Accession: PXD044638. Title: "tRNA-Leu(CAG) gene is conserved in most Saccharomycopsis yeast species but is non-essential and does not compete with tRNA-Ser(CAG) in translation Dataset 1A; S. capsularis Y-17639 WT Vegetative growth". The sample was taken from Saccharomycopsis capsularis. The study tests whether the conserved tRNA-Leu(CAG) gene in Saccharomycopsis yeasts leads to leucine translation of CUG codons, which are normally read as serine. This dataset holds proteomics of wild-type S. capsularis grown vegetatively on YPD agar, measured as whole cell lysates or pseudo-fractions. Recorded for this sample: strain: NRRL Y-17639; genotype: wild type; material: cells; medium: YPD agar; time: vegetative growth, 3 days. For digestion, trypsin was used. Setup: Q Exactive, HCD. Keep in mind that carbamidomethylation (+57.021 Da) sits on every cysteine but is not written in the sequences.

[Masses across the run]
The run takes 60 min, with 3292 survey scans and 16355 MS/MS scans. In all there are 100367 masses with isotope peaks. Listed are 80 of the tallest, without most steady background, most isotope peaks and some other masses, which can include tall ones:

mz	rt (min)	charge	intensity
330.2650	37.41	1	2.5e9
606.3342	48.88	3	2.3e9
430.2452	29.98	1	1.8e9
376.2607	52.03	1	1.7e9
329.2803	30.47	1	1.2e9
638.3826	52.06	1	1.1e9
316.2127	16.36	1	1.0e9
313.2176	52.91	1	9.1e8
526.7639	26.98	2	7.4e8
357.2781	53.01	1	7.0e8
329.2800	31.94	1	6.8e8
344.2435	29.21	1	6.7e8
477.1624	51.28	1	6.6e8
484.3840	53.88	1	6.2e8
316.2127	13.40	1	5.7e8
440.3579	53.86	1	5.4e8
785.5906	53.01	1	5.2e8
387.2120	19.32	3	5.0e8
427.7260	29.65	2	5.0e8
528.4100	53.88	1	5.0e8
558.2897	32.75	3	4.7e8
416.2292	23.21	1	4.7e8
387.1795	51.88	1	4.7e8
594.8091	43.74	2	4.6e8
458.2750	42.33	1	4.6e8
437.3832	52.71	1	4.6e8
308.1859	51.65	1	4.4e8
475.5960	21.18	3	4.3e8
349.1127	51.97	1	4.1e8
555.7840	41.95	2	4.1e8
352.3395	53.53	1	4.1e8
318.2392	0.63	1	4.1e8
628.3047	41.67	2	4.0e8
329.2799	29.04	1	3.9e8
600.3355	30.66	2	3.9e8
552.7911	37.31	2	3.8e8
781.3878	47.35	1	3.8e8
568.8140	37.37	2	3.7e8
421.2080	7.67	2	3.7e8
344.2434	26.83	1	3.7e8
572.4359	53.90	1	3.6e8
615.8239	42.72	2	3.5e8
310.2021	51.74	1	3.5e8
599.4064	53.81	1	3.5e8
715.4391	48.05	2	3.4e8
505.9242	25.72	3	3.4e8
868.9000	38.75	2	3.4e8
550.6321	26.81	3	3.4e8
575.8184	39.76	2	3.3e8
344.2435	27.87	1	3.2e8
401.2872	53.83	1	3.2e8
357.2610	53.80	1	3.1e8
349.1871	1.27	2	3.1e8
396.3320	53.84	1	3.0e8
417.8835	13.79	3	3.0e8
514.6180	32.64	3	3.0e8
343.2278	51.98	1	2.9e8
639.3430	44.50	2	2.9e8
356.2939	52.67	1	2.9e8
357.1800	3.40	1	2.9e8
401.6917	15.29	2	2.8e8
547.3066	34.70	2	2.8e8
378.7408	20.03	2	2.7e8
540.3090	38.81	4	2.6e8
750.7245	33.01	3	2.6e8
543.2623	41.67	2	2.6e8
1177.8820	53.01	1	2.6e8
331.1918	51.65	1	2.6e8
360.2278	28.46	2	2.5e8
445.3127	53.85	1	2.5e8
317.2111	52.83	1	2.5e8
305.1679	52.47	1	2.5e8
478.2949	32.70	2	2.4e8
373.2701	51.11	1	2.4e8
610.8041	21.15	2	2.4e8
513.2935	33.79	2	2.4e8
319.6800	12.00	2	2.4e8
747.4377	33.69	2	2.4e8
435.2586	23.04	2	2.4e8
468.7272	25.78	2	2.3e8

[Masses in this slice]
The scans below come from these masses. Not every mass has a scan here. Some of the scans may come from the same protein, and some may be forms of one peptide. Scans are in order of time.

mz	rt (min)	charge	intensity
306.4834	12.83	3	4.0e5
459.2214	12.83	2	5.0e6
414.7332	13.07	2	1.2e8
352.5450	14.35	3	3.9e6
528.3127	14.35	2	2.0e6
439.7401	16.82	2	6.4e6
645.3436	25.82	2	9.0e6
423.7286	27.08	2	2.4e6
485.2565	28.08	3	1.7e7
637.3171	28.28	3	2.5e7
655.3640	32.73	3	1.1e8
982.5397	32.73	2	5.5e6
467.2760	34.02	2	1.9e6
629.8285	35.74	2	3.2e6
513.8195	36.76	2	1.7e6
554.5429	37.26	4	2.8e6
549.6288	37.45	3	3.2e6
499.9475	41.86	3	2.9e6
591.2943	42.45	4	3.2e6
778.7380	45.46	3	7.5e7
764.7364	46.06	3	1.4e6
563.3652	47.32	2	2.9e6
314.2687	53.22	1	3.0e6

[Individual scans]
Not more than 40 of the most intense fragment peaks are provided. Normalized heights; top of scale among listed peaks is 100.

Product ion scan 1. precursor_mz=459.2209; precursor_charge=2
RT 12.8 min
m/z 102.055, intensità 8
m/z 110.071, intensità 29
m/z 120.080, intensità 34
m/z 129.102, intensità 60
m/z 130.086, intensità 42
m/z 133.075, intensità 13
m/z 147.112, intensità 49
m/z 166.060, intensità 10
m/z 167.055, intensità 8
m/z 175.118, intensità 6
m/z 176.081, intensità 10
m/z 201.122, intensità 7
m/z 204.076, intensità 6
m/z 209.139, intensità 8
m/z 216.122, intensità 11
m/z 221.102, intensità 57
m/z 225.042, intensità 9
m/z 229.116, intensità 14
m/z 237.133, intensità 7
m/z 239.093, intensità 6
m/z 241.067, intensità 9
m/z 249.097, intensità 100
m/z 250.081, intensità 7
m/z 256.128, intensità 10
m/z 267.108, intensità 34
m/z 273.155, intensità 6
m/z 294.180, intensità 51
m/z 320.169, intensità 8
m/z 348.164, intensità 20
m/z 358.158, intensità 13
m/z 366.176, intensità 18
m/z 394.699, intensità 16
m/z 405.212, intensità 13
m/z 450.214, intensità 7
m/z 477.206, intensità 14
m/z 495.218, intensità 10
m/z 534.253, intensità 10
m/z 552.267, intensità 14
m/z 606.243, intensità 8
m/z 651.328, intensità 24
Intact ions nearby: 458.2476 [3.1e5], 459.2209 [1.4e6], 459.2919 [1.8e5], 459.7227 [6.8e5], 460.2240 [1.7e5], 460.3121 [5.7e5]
Suggested sequence: EHVEEFK - 0.99
Protein: UTP--glucose-1-phosphate uridylyltransferase (DASC09_060970, A0AAV5QXC7, Saccharomycopsis crataegensis)
Marked peaks:
- a1, 102.055
- immonium H, 110.071
- immonium F, 120.080
- y1-H2O, 129.102
- y1-NH3, 130.086
- y1, 147.112
- VE-CO internal, 201.122
- HV-CO internal, 209.139
- VE internal, 229.116
- HV internal, 237.133
- b2-H2O, 249.097
- b2, 267.108
- y2, 294.180
- b3-H2O, 348.164
- VEE internal, 358.158
- b3, 366.176
- y6(2+), 394.699
- y3-H2O, 405.212
- p-H2O(2+), 450.214
- b4-H2O, 477.206
- b4, 495.218
- y4-H2O, 534.253
- y4, 552.267
- y5, 651.328

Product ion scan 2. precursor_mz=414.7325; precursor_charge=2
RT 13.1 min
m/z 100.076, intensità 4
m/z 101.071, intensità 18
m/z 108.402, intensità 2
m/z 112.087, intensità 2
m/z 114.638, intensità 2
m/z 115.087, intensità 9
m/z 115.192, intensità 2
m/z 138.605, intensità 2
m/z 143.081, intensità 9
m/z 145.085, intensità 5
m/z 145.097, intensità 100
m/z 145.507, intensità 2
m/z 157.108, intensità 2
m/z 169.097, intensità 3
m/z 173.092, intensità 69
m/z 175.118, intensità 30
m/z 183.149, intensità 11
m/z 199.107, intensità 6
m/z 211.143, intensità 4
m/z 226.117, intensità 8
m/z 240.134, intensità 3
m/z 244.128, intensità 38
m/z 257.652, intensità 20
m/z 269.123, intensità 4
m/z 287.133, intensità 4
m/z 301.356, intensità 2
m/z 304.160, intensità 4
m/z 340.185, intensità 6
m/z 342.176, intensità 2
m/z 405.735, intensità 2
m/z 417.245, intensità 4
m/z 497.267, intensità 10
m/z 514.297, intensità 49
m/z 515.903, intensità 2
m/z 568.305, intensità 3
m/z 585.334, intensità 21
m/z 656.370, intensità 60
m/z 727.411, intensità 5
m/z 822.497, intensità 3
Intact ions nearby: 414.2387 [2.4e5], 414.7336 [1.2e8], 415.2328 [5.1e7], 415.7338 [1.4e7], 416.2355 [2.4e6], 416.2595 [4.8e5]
Suggested sequence: TAAAPIER - 0.99
Protein: ADP/ATP translocase (DASC09_022960, A0AAV5QJW1, Saccharomycopsis crataegensis)
Marked peaks:
- immonium R-NH3, 112.087
- AA-CO internal, 115.087
- AA internal, 143.081
- a2, 145.097
- y1-H2O, 157.108
- AP internal, 169.097
- b2, 173.092
- y1, 175.118
- PI-CO internal, 183.149
- PI internal, 211.143
- b3-H2O, 226.117
- AAP internal, 240.134
- b3, 244.128
- y4(2+), 257.652
- y2-NH3, 287.133
- y2, 304.160
- PIE internal, 340.185
- y3, 417.245
- y4-NH3, 497.267
- y4, 514.297
- y5-NH3, 568.305
- y5, 585.334
- y6, 656.370
- y7, 727.411

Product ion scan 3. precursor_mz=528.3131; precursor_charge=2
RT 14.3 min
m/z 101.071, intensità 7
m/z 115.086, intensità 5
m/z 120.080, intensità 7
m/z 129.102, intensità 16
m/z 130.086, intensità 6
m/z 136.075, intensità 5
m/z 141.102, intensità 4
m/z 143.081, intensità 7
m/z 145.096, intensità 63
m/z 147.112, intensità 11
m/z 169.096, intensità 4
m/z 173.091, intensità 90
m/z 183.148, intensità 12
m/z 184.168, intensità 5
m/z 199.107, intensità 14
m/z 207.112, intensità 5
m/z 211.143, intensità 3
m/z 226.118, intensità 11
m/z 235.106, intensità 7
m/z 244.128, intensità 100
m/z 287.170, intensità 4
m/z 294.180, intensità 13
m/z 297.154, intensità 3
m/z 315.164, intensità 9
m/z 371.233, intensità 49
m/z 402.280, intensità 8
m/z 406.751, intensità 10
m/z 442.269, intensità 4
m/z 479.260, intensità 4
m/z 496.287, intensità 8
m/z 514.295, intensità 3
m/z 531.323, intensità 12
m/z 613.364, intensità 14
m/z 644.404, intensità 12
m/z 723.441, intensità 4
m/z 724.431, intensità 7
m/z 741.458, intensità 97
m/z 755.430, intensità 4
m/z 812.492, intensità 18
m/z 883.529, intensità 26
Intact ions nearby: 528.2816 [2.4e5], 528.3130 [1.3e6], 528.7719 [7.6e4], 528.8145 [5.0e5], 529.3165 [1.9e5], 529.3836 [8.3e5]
Compared with scan 2, this peptide measures about 227.16 Da heavier. The peaks in common include that scan's b2 and b3. Moved by the same mass, divided by the ion's charge: scan 2's y1 to 402.280 (y3 here), y2 to 531.323 (y4 here), y3 to 644.404 (y5 here), y4 to 741.458 (y6 here), y4(2+) to 371.233 (y6(2+) here).
Suggested sequence: TAAAPIERVK - 0.99
Protein: ADP/ATP translocase (DASC09_022960, A0AAV5QJW1, Saccharomycopsis crataegensis)
Marked peaks:
- AA-CO internal, 115.086
- y1-H2O, 129.102
- y1-NH3, 130.086
- AP-CO internal, 141.102
- AA internal, 143.081
- a2, 145.096
- y1, 147.112
- AP internal, 169.096
- b2, 173.091
- PI-CO internal, 183.148
- PI internal, 211.143
- b3-H2O, 226.118
- b3, 244.128
- a4, 287.170
- b4-H2O, 297.154
- b4, 315.164
- y6(2+), 371.233
- y3, 402.280
- y7(2+), 406.751
- y8(2+), 442.269
- PIER internal, 496.287
- y4-NH3, 514.295
- y4, 531.323
- y5, 644.404
- y6-H2O, 723.441
- y6-NH3, 724.431
- y6, 741.458
- y7, 812.492
- y8, 883.529

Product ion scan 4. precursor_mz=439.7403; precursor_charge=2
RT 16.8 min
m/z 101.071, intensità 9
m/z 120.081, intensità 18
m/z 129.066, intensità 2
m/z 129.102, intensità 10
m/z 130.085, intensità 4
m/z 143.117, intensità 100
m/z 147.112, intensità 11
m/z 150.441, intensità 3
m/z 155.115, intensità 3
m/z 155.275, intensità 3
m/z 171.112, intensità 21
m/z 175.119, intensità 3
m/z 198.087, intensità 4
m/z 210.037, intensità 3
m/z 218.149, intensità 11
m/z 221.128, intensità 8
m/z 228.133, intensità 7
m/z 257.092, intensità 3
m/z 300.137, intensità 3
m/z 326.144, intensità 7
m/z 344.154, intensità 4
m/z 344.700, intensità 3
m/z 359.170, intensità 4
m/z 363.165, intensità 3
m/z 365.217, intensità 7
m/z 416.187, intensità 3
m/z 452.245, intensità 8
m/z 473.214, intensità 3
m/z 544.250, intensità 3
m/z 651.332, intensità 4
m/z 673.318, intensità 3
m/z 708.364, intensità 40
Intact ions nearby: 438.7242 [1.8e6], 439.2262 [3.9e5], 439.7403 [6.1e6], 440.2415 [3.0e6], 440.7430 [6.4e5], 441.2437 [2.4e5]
Suggested sequence: AVGAQSFAK - 0.99
Protein: Kap123 protein (DASC09_009130, A0AAV5QFI1, Saccharomycopsis crataegensis)
Marked peaks:
- immonium Q, 101.071
- immonium F, 120.081
- GA internal, 129.066
- y1-H2O, 129.102
- y1-NH3, 130.085
- a2, 143.117
- y1, 147.112
- b2, 171.112
- y2, 218.149
- b3, 228.133
- GAQS internal, 344.154
- QSF internal, 363.165
- y3, 365.217
- y4, 452.245
- y7, 708.364

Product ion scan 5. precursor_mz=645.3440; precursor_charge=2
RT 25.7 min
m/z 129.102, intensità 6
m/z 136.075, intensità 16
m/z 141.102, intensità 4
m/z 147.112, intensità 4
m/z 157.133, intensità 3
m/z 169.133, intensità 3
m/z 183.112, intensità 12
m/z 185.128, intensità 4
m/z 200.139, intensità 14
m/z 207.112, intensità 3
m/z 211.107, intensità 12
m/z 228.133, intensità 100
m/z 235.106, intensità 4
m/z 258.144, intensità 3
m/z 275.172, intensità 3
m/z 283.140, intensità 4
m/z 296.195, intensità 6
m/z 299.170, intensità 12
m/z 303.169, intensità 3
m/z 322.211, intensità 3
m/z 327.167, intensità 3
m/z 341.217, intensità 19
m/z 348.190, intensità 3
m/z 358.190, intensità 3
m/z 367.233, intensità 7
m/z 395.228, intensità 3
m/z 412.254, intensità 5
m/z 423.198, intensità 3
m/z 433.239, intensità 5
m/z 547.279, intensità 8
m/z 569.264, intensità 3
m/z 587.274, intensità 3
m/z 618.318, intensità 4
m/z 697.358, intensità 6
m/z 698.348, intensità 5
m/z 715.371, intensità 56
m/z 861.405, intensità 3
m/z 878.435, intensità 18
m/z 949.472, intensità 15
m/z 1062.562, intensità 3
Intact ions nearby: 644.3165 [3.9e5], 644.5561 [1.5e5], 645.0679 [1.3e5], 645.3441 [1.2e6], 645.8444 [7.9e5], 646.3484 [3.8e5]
Suggested sequence: LNIAYPANGTQK - 0.99
Protein: 40S ribosomal protein S6 (DASC09_037600, A0AAV5QPE7, Saccharomycopsis crataegensis)
Marked peaks:
- y1-H2O, 129.102
- immonium Y, 136.075
- y1, 147.112
- IA-CO internal, 157.133
- IA internal, 185.128
- a2, 200.139
- AY-CO internal, 207.112
- b2-NH3, 211.107
- b2, 228.133
- AY internal, 235.106
- y2-NH3, 258.144
- y2, 275.172
- PAN internal, 283.140
- NIA internal, 299.170
- b3, 341.217
- IAY internal, 348.190
- y7(2+), 358.190
- b4-NH3, 395.228
- b4, 412.254
- y4, 433.239
- y5, 547.279
- PANGTQ internal, 569.264
- y6, 618.318
- y7-H2O, 697.358
- y7-NH3, 698.348
- y7, 715.371
- y8-NH3, 861.405
- y8, 878.435
- y9, 949.472
- y10, 1062.562

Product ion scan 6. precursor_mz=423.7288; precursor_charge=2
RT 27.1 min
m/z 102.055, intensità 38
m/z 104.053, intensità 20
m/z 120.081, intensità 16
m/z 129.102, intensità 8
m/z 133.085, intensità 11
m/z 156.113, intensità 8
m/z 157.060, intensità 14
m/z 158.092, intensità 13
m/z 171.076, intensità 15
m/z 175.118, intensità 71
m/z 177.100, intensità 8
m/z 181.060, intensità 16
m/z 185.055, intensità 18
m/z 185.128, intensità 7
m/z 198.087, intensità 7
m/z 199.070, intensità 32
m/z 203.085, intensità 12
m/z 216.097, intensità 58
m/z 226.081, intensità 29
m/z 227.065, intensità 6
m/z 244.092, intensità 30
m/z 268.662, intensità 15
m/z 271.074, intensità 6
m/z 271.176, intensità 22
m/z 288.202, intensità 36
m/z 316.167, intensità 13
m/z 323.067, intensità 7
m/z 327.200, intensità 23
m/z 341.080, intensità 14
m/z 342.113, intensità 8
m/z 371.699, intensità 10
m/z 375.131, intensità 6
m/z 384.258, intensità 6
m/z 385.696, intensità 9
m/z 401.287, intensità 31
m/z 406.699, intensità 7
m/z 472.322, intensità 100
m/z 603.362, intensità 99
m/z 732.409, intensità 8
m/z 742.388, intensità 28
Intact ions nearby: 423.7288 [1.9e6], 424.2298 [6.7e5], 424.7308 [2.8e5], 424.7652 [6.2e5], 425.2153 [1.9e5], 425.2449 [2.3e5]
Suggested sequence: NEMALLR - 0.99
Protein: Ubiquinol--cytochrome-c reductase subunit (DASC09_014160, A0AAV5QHD9, Saccharomycopsis crataegensis)
Marked peaks:
- immonium E, 102.055
- immonium M, 104.053
- y1-NH3, 158.092
- y1, 175.118
- AL internal, 185.128
- MA internal, 203.085
- a2, 216.097
- b2-H2O, 226.081
- b2-NH3, 227.065
- b2, 244.092
- y2-NH3, 271.176
- y2, 288.202
- MAL internal, 316.167
- b3, 375.131
- y3-NH3, 384.258
- y3, 401.287
- y4, 472.322
- y5, 603.362
- y6, 732.409

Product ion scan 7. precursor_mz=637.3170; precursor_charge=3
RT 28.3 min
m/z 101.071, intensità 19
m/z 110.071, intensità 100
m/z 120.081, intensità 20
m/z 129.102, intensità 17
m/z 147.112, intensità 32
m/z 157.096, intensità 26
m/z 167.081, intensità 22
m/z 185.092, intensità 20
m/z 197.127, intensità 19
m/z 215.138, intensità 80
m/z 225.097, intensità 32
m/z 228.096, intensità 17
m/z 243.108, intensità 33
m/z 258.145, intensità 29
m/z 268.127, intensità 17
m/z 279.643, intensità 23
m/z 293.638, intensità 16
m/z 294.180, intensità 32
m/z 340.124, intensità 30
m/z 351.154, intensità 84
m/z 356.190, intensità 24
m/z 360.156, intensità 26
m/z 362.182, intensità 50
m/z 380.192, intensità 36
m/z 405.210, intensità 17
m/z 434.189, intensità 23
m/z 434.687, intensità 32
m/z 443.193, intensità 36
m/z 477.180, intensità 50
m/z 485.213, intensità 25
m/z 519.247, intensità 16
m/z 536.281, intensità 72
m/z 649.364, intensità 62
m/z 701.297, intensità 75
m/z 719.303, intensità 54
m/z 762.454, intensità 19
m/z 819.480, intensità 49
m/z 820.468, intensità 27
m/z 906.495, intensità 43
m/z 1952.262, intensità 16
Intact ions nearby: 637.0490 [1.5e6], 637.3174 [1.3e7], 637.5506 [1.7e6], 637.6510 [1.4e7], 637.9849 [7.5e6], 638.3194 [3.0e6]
Suggested sequence: not identified

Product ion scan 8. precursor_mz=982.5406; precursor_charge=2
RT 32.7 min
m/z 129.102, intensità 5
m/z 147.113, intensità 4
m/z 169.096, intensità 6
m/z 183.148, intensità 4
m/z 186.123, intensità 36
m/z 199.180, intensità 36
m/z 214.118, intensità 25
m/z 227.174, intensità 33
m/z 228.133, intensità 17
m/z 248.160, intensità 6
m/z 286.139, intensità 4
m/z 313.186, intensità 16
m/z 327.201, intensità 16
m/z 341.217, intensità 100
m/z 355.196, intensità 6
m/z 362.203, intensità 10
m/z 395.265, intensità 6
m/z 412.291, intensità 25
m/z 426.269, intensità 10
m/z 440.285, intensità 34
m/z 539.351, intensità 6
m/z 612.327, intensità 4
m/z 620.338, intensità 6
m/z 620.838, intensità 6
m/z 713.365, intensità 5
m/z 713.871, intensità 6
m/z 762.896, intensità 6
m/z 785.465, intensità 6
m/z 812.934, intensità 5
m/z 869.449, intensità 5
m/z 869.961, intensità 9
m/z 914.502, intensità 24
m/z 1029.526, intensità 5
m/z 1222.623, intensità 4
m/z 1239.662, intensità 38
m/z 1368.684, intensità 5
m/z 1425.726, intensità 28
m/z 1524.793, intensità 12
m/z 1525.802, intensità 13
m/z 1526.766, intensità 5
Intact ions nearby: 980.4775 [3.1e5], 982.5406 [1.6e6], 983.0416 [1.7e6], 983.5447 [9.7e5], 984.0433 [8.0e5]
Suggested sequence: IINVVGEPIDERGPINTK - 0.99
Protein: ATP synthase subunit beta (DASC09_041120, A0AAV5QQN3, Saccharomycopsis crataegensis)
Marked peaks:
- y1-H2O, 129.102
- y1, 147.113
- NV-CO internal, 186.123
- a2, 199.180
- NV internal, 214.118
- b2, 227.174
- IN internal, 228.133
- y2, 248.160
- VGE internal, 286.139
- NVV internal, 313.186
- INV internal, 327.201
- b3, 341.217
- y3, 362.203
- a4, 412.291
- INVV internal, 426.269
- b4, 440.285
- b5, 539.351
- y6-NH3, 612.327
- y11(2+), 620.338
- y11(2+) M+1, 620.838
- y13(2+), 713.365
- y13(2+) M+1, 713.871
- y14(2+), 762.896
- y7, 785.465
- y16(2+), 869.449
- y8, 914.502
- y9, 1029.526
- y11-NH3, 1222.623
- y11, 1239.662
- y13, 1425.726
- y14, 1524.793
- y14 M+1, 1525.802

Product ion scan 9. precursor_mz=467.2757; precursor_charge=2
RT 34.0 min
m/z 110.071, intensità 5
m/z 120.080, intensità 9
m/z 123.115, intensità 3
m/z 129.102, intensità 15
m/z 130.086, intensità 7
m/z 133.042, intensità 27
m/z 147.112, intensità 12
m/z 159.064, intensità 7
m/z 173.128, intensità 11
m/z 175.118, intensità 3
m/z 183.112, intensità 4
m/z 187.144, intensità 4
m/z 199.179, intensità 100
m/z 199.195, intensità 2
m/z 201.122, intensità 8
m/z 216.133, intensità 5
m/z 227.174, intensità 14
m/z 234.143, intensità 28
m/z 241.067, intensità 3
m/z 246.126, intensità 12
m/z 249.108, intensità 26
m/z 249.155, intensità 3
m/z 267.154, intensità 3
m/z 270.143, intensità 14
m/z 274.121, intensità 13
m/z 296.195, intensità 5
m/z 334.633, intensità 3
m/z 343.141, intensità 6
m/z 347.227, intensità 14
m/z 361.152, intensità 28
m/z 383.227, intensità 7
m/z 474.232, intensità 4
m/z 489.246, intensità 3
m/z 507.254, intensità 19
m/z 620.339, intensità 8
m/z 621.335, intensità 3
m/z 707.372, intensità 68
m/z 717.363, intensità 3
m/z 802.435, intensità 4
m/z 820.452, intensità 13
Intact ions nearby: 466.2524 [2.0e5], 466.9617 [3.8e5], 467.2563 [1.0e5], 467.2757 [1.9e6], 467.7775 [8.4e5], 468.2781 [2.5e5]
Suggested sequence: LLSLCLSK - 0.99
Protein: 26S proteasome regulatory subunit RPN1 (DASC09_015400, A0AAV5QI99, Saccharomycopsis crataegensis)
Marked peaks:
- y1-H2O, 129.102
- y1-NH3, 130.086
- immonium C(cam), 133.042
- y1, 147.112
- LS-CO internal, 173.128
- LS-H2O internal, 183.112
- a2, 199.179
- LS internal, 201.122
- y2-H2O, 216.133
- b2, 227.174
- y2, 234.143
- LC-CO internal, 246.126
- LC internal, 274.121
- b3-H2O, 296.195
- SLC-H2O internal, 343.141
- y3, 347.227
- SLC internal, 361.152
- LSLC internal, 474.232
- y4-H2O, 489.246
- y4, 507.254
- y5, 620.339
- y6, 707.372
- y7-H2O, 802.435
- y7, 820.452

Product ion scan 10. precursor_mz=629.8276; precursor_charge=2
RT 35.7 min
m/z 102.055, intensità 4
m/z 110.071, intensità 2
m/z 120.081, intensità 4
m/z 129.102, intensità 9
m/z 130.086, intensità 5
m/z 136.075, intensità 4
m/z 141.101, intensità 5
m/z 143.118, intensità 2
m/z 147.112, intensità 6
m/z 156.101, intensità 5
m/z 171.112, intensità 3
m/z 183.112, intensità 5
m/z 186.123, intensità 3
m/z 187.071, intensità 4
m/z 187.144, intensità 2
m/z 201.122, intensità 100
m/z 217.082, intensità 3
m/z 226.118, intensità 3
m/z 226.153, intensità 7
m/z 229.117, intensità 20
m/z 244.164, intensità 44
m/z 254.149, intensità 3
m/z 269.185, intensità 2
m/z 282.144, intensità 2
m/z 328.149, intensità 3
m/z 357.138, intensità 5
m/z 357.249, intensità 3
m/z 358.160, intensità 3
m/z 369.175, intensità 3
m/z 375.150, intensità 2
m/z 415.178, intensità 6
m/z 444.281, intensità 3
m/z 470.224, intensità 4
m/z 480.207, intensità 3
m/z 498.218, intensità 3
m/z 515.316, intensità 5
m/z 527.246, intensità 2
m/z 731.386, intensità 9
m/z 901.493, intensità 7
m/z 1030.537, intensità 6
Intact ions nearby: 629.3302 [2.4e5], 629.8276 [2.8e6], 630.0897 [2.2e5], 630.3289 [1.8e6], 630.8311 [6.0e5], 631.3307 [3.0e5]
Suggested sequence: DIEGLTDATVPK - 0.99
Protein: 40S ribosomal protein S6 (DASC09_037600, A0AAV5QPE7, Saccharomycopsis crataegensis)
Marked peaks:
- immonium E, 102.055
- y1-H2O, 129.102
- y1-NH3, 130.086
- GL-CO internal, 143.118
- y1, 147.112
- GL internal, 171.112
- EG internal, 187.071
- a2, 201.122
- TD internal, 217.082
- y2-H2O, 226.153
- b2, 229.117
- y2, 244.164
- b3, 358.160
- b4, 415.178
- y4, 444.281
- y5, 515.316
- y7, 731.386
- y9, 901.493
- y10, 1030.537

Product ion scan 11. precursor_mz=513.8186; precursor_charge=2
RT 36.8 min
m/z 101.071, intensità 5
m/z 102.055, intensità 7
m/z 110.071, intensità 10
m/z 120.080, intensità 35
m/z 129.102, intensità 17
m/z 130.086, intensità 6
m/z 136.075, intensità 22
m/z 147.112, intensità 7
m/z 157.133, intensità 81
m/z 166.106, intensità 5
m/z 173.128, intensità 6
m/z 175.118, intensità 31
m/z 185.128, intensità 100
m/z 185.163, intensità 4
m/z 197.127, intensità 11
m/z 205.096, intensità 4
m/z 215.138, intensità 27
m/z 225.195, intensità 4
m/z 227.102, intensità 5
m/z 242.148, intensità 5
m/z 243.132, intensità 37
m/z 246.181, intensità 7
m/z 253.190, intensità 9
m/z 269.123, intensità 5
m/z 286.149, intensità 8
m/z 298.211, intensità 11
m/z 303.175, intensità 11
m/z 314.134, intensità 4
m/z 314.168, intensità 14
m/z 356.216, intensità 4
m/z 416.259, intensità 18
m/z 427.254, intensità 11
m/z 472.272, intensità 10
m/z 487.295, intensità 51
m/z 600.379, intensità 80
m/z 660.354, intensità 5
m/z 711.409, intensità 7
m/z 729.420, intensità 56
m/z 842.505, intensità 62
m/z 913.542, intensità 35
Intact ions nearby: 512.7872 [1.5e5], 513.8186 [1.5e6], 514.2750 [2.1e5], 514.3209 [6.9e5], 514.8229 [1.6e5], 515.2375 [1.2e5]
Suggested sequence: IALEIALQR - 0.99
Protein: homoisocitrate dehydrogenase (DASC09_055680, A0AAV5QU33, Saccharomycopsis crataegensis)
Marked peaks:
- immonium Q, 101.071
- immonium E, 102.055
- a2, 157.133
- y1, 175.118
- b2, 185.128
- LE-CO internal, 215.138
- LQ internal, 242.148
- LE internal, 243.132
- y2-NH3, 286.149
- b3, 298.211
- y2, 303.175
- ALE internal, 314.168
- LEI internal, 356.216
- y3, 416.259
- b4, 427.254
- y4, 487.295
- y5, 600.379
- y6-H2O, 711.409
- y6, 729.420
- y7, 842.505
- y8, 913.542

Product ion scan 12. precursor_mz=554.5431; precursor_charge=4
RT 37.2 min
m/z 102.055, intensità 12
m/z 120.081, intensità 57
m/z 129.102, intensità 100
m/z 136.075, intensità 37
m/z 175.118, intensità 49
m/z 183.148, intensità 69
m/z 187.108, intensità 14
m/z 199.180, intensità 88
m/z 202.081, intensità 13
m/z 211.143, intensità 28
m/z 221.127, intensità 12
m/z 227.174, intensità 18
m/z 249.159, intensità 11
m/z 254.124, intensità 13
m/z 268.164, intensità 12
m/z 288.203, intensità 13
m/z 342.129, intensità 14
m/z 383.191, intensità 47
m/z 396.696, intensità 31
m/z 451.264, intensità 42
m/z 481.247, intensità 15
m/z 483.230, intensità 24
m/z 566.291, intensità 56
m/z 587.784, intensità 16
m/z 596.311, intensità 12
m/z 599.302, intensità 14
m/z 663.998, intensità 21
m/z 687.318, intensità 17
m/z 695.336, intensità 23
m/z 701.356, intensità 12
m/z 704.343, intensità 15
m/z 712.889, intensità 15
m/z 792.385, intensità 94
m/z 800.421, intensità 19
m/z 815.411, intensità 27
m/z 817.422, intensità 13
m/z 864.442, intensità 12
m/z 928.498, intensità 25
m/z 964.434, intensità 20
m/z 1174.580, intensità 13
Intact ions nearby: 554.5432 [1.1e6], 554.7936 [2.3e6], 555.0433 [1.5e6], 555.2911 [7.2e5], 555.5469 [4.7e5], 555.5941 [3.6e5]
Suggested sequence: IINRPDGFKPLGDPEDYIR - 0.99
Protein: Mlc1 protein (DASC09_010830, A0AAV5QG77, Saccharomycopsis crataegensis)
Marked peaks:
- immonium E, 102.055
- immonium F, 120.081
- immonium Y, 136.075
- y1, 175.118
- PL-CO internal, 183.148
- a2, 199.180
- PL internal, 211.143
- b2, 227.174
- b4(2+), 249.159
- PLG internal, 268.164
- y2, 288.203
- DPE internal, 342.129
- PLGD internal, 383.191
- y6(2+), 396.696
- y3, 451.264
- NRPD internal, 483.230
- y4, 566.291
- y10(2+), 587.784
- y5, 695.336
- y18(3+), 701.356
- y6, 792.385
- y8, 964.434
- y10, 1174.580

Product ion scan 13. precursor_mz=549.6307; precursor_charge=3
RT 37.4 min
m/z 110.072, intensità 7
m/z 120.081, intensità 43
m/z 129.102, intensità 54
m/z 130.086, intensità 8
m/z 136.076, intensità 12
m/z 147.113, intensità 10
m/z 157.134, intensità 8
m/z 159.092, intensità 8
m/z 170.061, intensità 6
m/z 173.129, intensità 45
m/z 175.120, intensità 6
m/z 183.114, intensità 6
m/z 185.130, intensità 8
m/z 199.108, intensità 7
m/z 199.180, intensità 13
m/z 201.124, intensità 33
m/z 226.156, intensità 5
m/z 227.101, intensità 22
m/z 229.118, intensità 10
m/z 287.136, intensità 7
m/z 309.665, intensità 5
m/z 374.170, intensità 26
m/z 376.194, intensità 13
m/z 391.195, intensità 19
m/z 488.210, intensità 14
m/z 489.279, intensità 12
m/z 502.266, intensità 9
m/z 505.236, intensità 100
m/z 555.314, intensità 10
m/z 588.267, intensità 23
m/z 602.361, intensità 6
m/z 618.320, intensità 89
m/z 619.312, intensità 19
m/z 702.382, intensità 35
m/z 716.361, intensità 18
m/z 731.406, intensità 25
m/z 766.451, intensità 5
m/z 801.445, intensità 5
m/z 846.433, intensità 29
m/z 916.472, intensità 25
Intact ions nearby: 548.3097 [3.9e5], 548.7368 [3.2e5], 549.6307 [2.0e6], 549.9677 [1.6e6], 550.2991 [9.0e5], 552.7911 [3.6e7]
Suggested sequence: SLKPEFVDIINSRE - 0.99
Protein: Triosephosphate isomerase (DASC09_015520, A0AAV5QHG6, Saccharomycopsis crataegensis)
Marked peaks:
- immonium F, 120.081
- a2, 173.129
- b2-H2O, 183.114
- PE-CO internal, 199.108
- b2, 201.124
- KP internal, 226.156
- PE internal, 227.101
- DI internal, 229.118
- y2-NH3, 287.136
- y5(2+), 309.665
- y3-NH3, 374.170
- y3, 391.195
- y4-NH3, 488.210
- KPEF internal, 502.266
- y4, 505.236
- b5, 555.314
- PEFVD internal, 588.267
- y5, 618.320
- b6, 702.382
- y6, 731.406
- b7, 801.445
- y7, 846.433
- b8, 916.472

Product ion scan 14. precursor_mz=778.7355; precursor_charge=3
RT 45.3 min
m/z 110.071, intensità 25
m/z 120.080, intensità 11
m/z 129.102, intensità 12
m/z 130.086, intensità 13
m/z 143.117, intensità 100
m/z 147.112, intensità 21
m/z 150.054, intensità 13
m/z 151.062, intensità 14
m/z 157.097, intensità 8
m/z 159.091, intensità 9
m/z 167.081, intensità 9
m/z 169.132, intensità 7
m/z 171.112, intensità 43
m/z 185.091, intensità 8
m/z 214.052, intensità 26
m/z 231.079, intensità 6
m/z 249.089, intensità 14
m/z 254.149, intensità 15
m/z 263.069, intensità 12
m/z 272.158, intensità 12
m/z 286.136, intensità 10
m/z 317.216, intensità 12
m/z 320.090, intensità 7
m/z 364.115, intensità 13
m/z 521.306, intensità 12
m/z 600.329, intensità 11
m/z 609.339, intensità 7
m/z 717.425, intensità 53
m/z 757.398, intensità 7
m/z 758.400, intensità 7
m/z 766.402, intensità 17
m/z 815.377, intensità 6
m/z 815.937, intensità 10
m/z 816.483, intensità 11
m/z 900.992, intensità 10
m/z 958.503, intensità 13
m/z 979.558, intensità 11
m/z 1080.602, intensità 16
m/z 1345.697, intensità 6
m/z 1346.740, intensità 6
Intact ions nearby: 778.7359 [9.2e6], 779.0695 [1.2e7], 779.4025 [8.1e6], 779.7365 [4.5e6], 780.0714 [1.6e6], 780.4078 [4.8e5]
Suggested sequence: TGIWSGIDASQSPSNVWSSILK picked at isotope +1 - 0.60; else none of these - 0.40
Protein: Adenylate kinase (ADK1, A0AAV5QXF8, Saccharomycopsis crataegensis), if the peptide is right
Marked peaks:
- y1-H2O, 129.102
- y1-NH3, 130.086
- y1, 147.112
- immonium W, 159.091
- b3-H2O, 254.149
- b3, 272.158
- y11-H2O(2+), 600.329
- y11(2+), 609.339
- y12, 1345.697

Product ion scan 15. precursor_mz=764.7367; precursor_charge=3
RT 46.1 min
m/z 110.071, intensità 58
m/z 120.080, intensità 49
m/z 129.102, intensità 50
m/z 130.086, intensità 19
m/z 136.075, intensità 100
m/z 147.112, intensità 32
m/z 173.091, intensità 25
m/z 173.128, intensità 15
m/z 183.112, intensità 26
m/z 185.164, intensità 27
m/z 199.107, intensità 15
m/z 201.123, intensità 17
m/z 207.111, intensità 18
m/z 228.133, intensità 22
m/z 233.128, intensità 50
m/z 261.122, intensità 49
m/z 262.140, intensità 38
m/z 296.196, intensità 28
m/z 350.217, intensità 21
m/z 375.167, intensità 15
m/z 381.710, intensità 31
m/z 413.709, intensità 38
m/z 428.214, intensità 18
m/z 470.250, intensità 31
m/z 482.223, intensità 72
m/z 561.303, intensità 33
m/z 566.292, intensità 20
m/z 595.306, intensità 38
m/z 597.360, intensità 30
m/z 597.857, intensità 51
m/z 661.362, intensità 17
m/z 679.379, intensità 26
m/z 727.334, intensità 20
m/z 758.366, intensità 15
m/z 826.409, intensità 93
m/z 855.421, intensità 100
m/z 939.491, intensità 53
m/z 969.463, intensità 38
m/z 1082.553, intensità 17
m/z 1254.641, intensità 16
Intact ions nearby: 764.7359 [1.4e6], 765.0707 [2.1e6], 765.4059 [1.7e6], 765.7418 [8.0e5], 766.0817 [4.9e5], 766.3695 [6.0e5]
Suggested sequence: LLHESLMLVTALNPYIGYDK picked at isotope +2 - 0.90
Protein: fumarate hydratase (DASC09_044990, A0AAV5QR16, Saccharomycopsis crataegensis)
Marked peaks:
- immonium H, 110.071
- y1-H2O, 129.102
- y1-NH3, 130.086
- immonium Y, 136.075
- y1, 147.112
- y2, 262.140
- NPY internal, 375.167
- y7(2+), 428.214
- y4, 482.223
- y5, 595.306
- y6, 758.366
- y7, 855.421
- y8, 969.463
- y9, 1082.553
- y11, 1254.641

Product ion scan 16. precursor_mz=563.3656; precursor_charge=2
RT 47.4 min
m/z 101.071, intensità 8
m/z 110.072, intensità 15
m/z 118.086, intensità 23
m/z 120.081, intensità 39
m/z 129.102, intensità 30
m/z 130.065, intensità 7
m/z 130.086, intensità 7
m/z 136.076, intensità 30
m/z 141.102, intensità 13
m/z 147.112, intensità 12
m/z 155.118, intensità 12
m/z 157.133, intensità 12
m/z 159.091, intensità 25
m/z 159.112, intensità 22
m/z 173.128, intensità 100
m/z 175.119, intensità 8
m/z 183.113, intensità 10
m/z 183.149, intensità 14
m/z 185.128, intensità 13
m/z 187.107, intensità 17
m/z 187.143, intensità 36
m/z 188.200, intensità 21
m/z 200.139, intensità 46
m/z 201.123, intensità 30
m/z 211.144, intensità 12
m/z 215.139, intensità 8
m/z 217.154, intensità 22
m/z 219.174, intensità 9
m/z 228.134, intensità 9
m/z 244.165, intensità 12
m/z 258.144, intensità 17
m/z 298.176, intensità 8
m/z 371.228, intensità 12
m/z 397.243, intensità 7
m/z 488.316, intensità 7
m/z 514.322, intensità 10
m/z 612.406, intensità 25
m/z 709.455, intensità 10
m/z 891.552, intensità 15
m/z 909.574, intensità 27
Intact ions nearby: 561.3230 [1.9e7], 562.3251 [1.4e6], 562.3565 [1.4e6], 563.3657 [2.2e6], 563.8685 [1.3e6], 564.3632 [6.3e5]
Suggested sequence: SLGLKLPISVV - 0.99
Protein: Ribosomal 40S subunit protein S17B (DASC09_033100, A0AAV5QN69, Saccharomycopsis crataegensis)
Marked peaks:
- y1, 118.086
- a2, 173.128
- b2-H2O, 183.113
- b2, 201.123
- y2, 217.154
- b3, 258.144
- PIS internal, 298.176
- b4, 371.228
- PISV internal, 397.243
- y5, 514.322
- b6, 612.406
- b7, 709.455
- b9, 909.574

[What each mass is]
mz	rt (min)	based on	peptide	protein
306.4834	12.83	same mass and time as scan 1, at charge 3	EHVEEFK	UTP--glucose-1-phosphate uridylyltransferase (A0AAV5QXC7)
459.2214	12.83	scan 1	EHVEEFK	UTP--glucose-1-phosphate uridylyltransferase (A0AAV5QXC7)
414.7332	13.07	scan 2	TAAAPIER	ADP/ATP translocase (A0AAV5QJW1)
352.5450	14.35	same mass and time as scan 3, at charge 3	TAAAPIERVK	ADP/ATP translocase (A0AAV5QJW1)
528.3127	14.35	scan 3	TAAAPIERVK	ADP/ATP translocase (A0AAV5QJW1)
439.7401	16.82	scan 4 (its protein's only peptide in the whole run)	AVGAQSFAK	Kap123 protein (A0AAV5QFI1) (rests on one peptide)
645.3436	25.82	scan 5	LNIAYPANGTQK	40S ribosomal protein S6 (A0AAV5QPE7)
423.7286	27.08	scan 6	NEMALLR	Ubiquinol--cytochrome-c reductase subunit (A0AAV5QHD9)
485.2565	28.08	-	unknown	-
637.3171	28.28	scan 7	unknown	-
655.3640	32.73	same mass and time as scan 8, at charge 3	IINVVGEPIDERGPINTK	ATP synthase subunit beta (A0AAV5QQN3)
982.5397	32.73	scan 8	IINVVGEPIDERGPINTK	ATP synthase subunit beta (A0AAV5QQN3)
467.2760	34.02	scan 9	LLSLCLSK	26S proteasome regulatory subunit RPN1 (A0AAV5QI99)
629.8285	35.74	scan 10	DIEGLTDATVPK	40S ribosomal protein S6 (A0AAV5QPE7)
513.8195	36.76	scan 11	IALEIALQR	homoisocitrate dehydrogenase (A0AAV5QU33)
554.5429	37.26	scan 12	IINRPDGFKPLGDPEDYIR	Mlc1 protein (A0AAV5QG77)
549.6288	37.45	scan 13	SLKPEFVDIINSRE	Triosephosphate isomerase (A0AAV5QHG6)
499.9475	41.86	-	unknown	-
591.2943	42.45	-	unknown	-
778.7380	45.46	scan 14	TGIWSGIDASQSPSNVWSSILK picked at isotope +1 (uncertain)	ADK1, if the peptide is right
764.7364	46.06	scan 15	LLHESLMLVTALNPYIGYDK picked at isotope +2	fumarate hydratase (A0AAV5QR16)
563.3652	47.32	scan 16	SLGLKLPISVV	Ribosomal 40S subunit protein S17B (A0AAV5QN69)
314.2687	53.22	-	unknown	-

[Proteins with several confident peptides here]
- Scans 2 and 3: 2 peptides of ADP/ATP translocase (DASC09_022960, A0AAV5QJW1, Saccharomycopsis crataegensis). These scans cover residues 21-30 of its 301 residues.
- Scans 5 and 10: 2 peptides of 40S ribosomal protein S6 (DASC09_037600, A0AAV5QPE7, Saccharomycopsis crataegensis). These scans cover residues 3-14 and 120-131 of its 237 residues.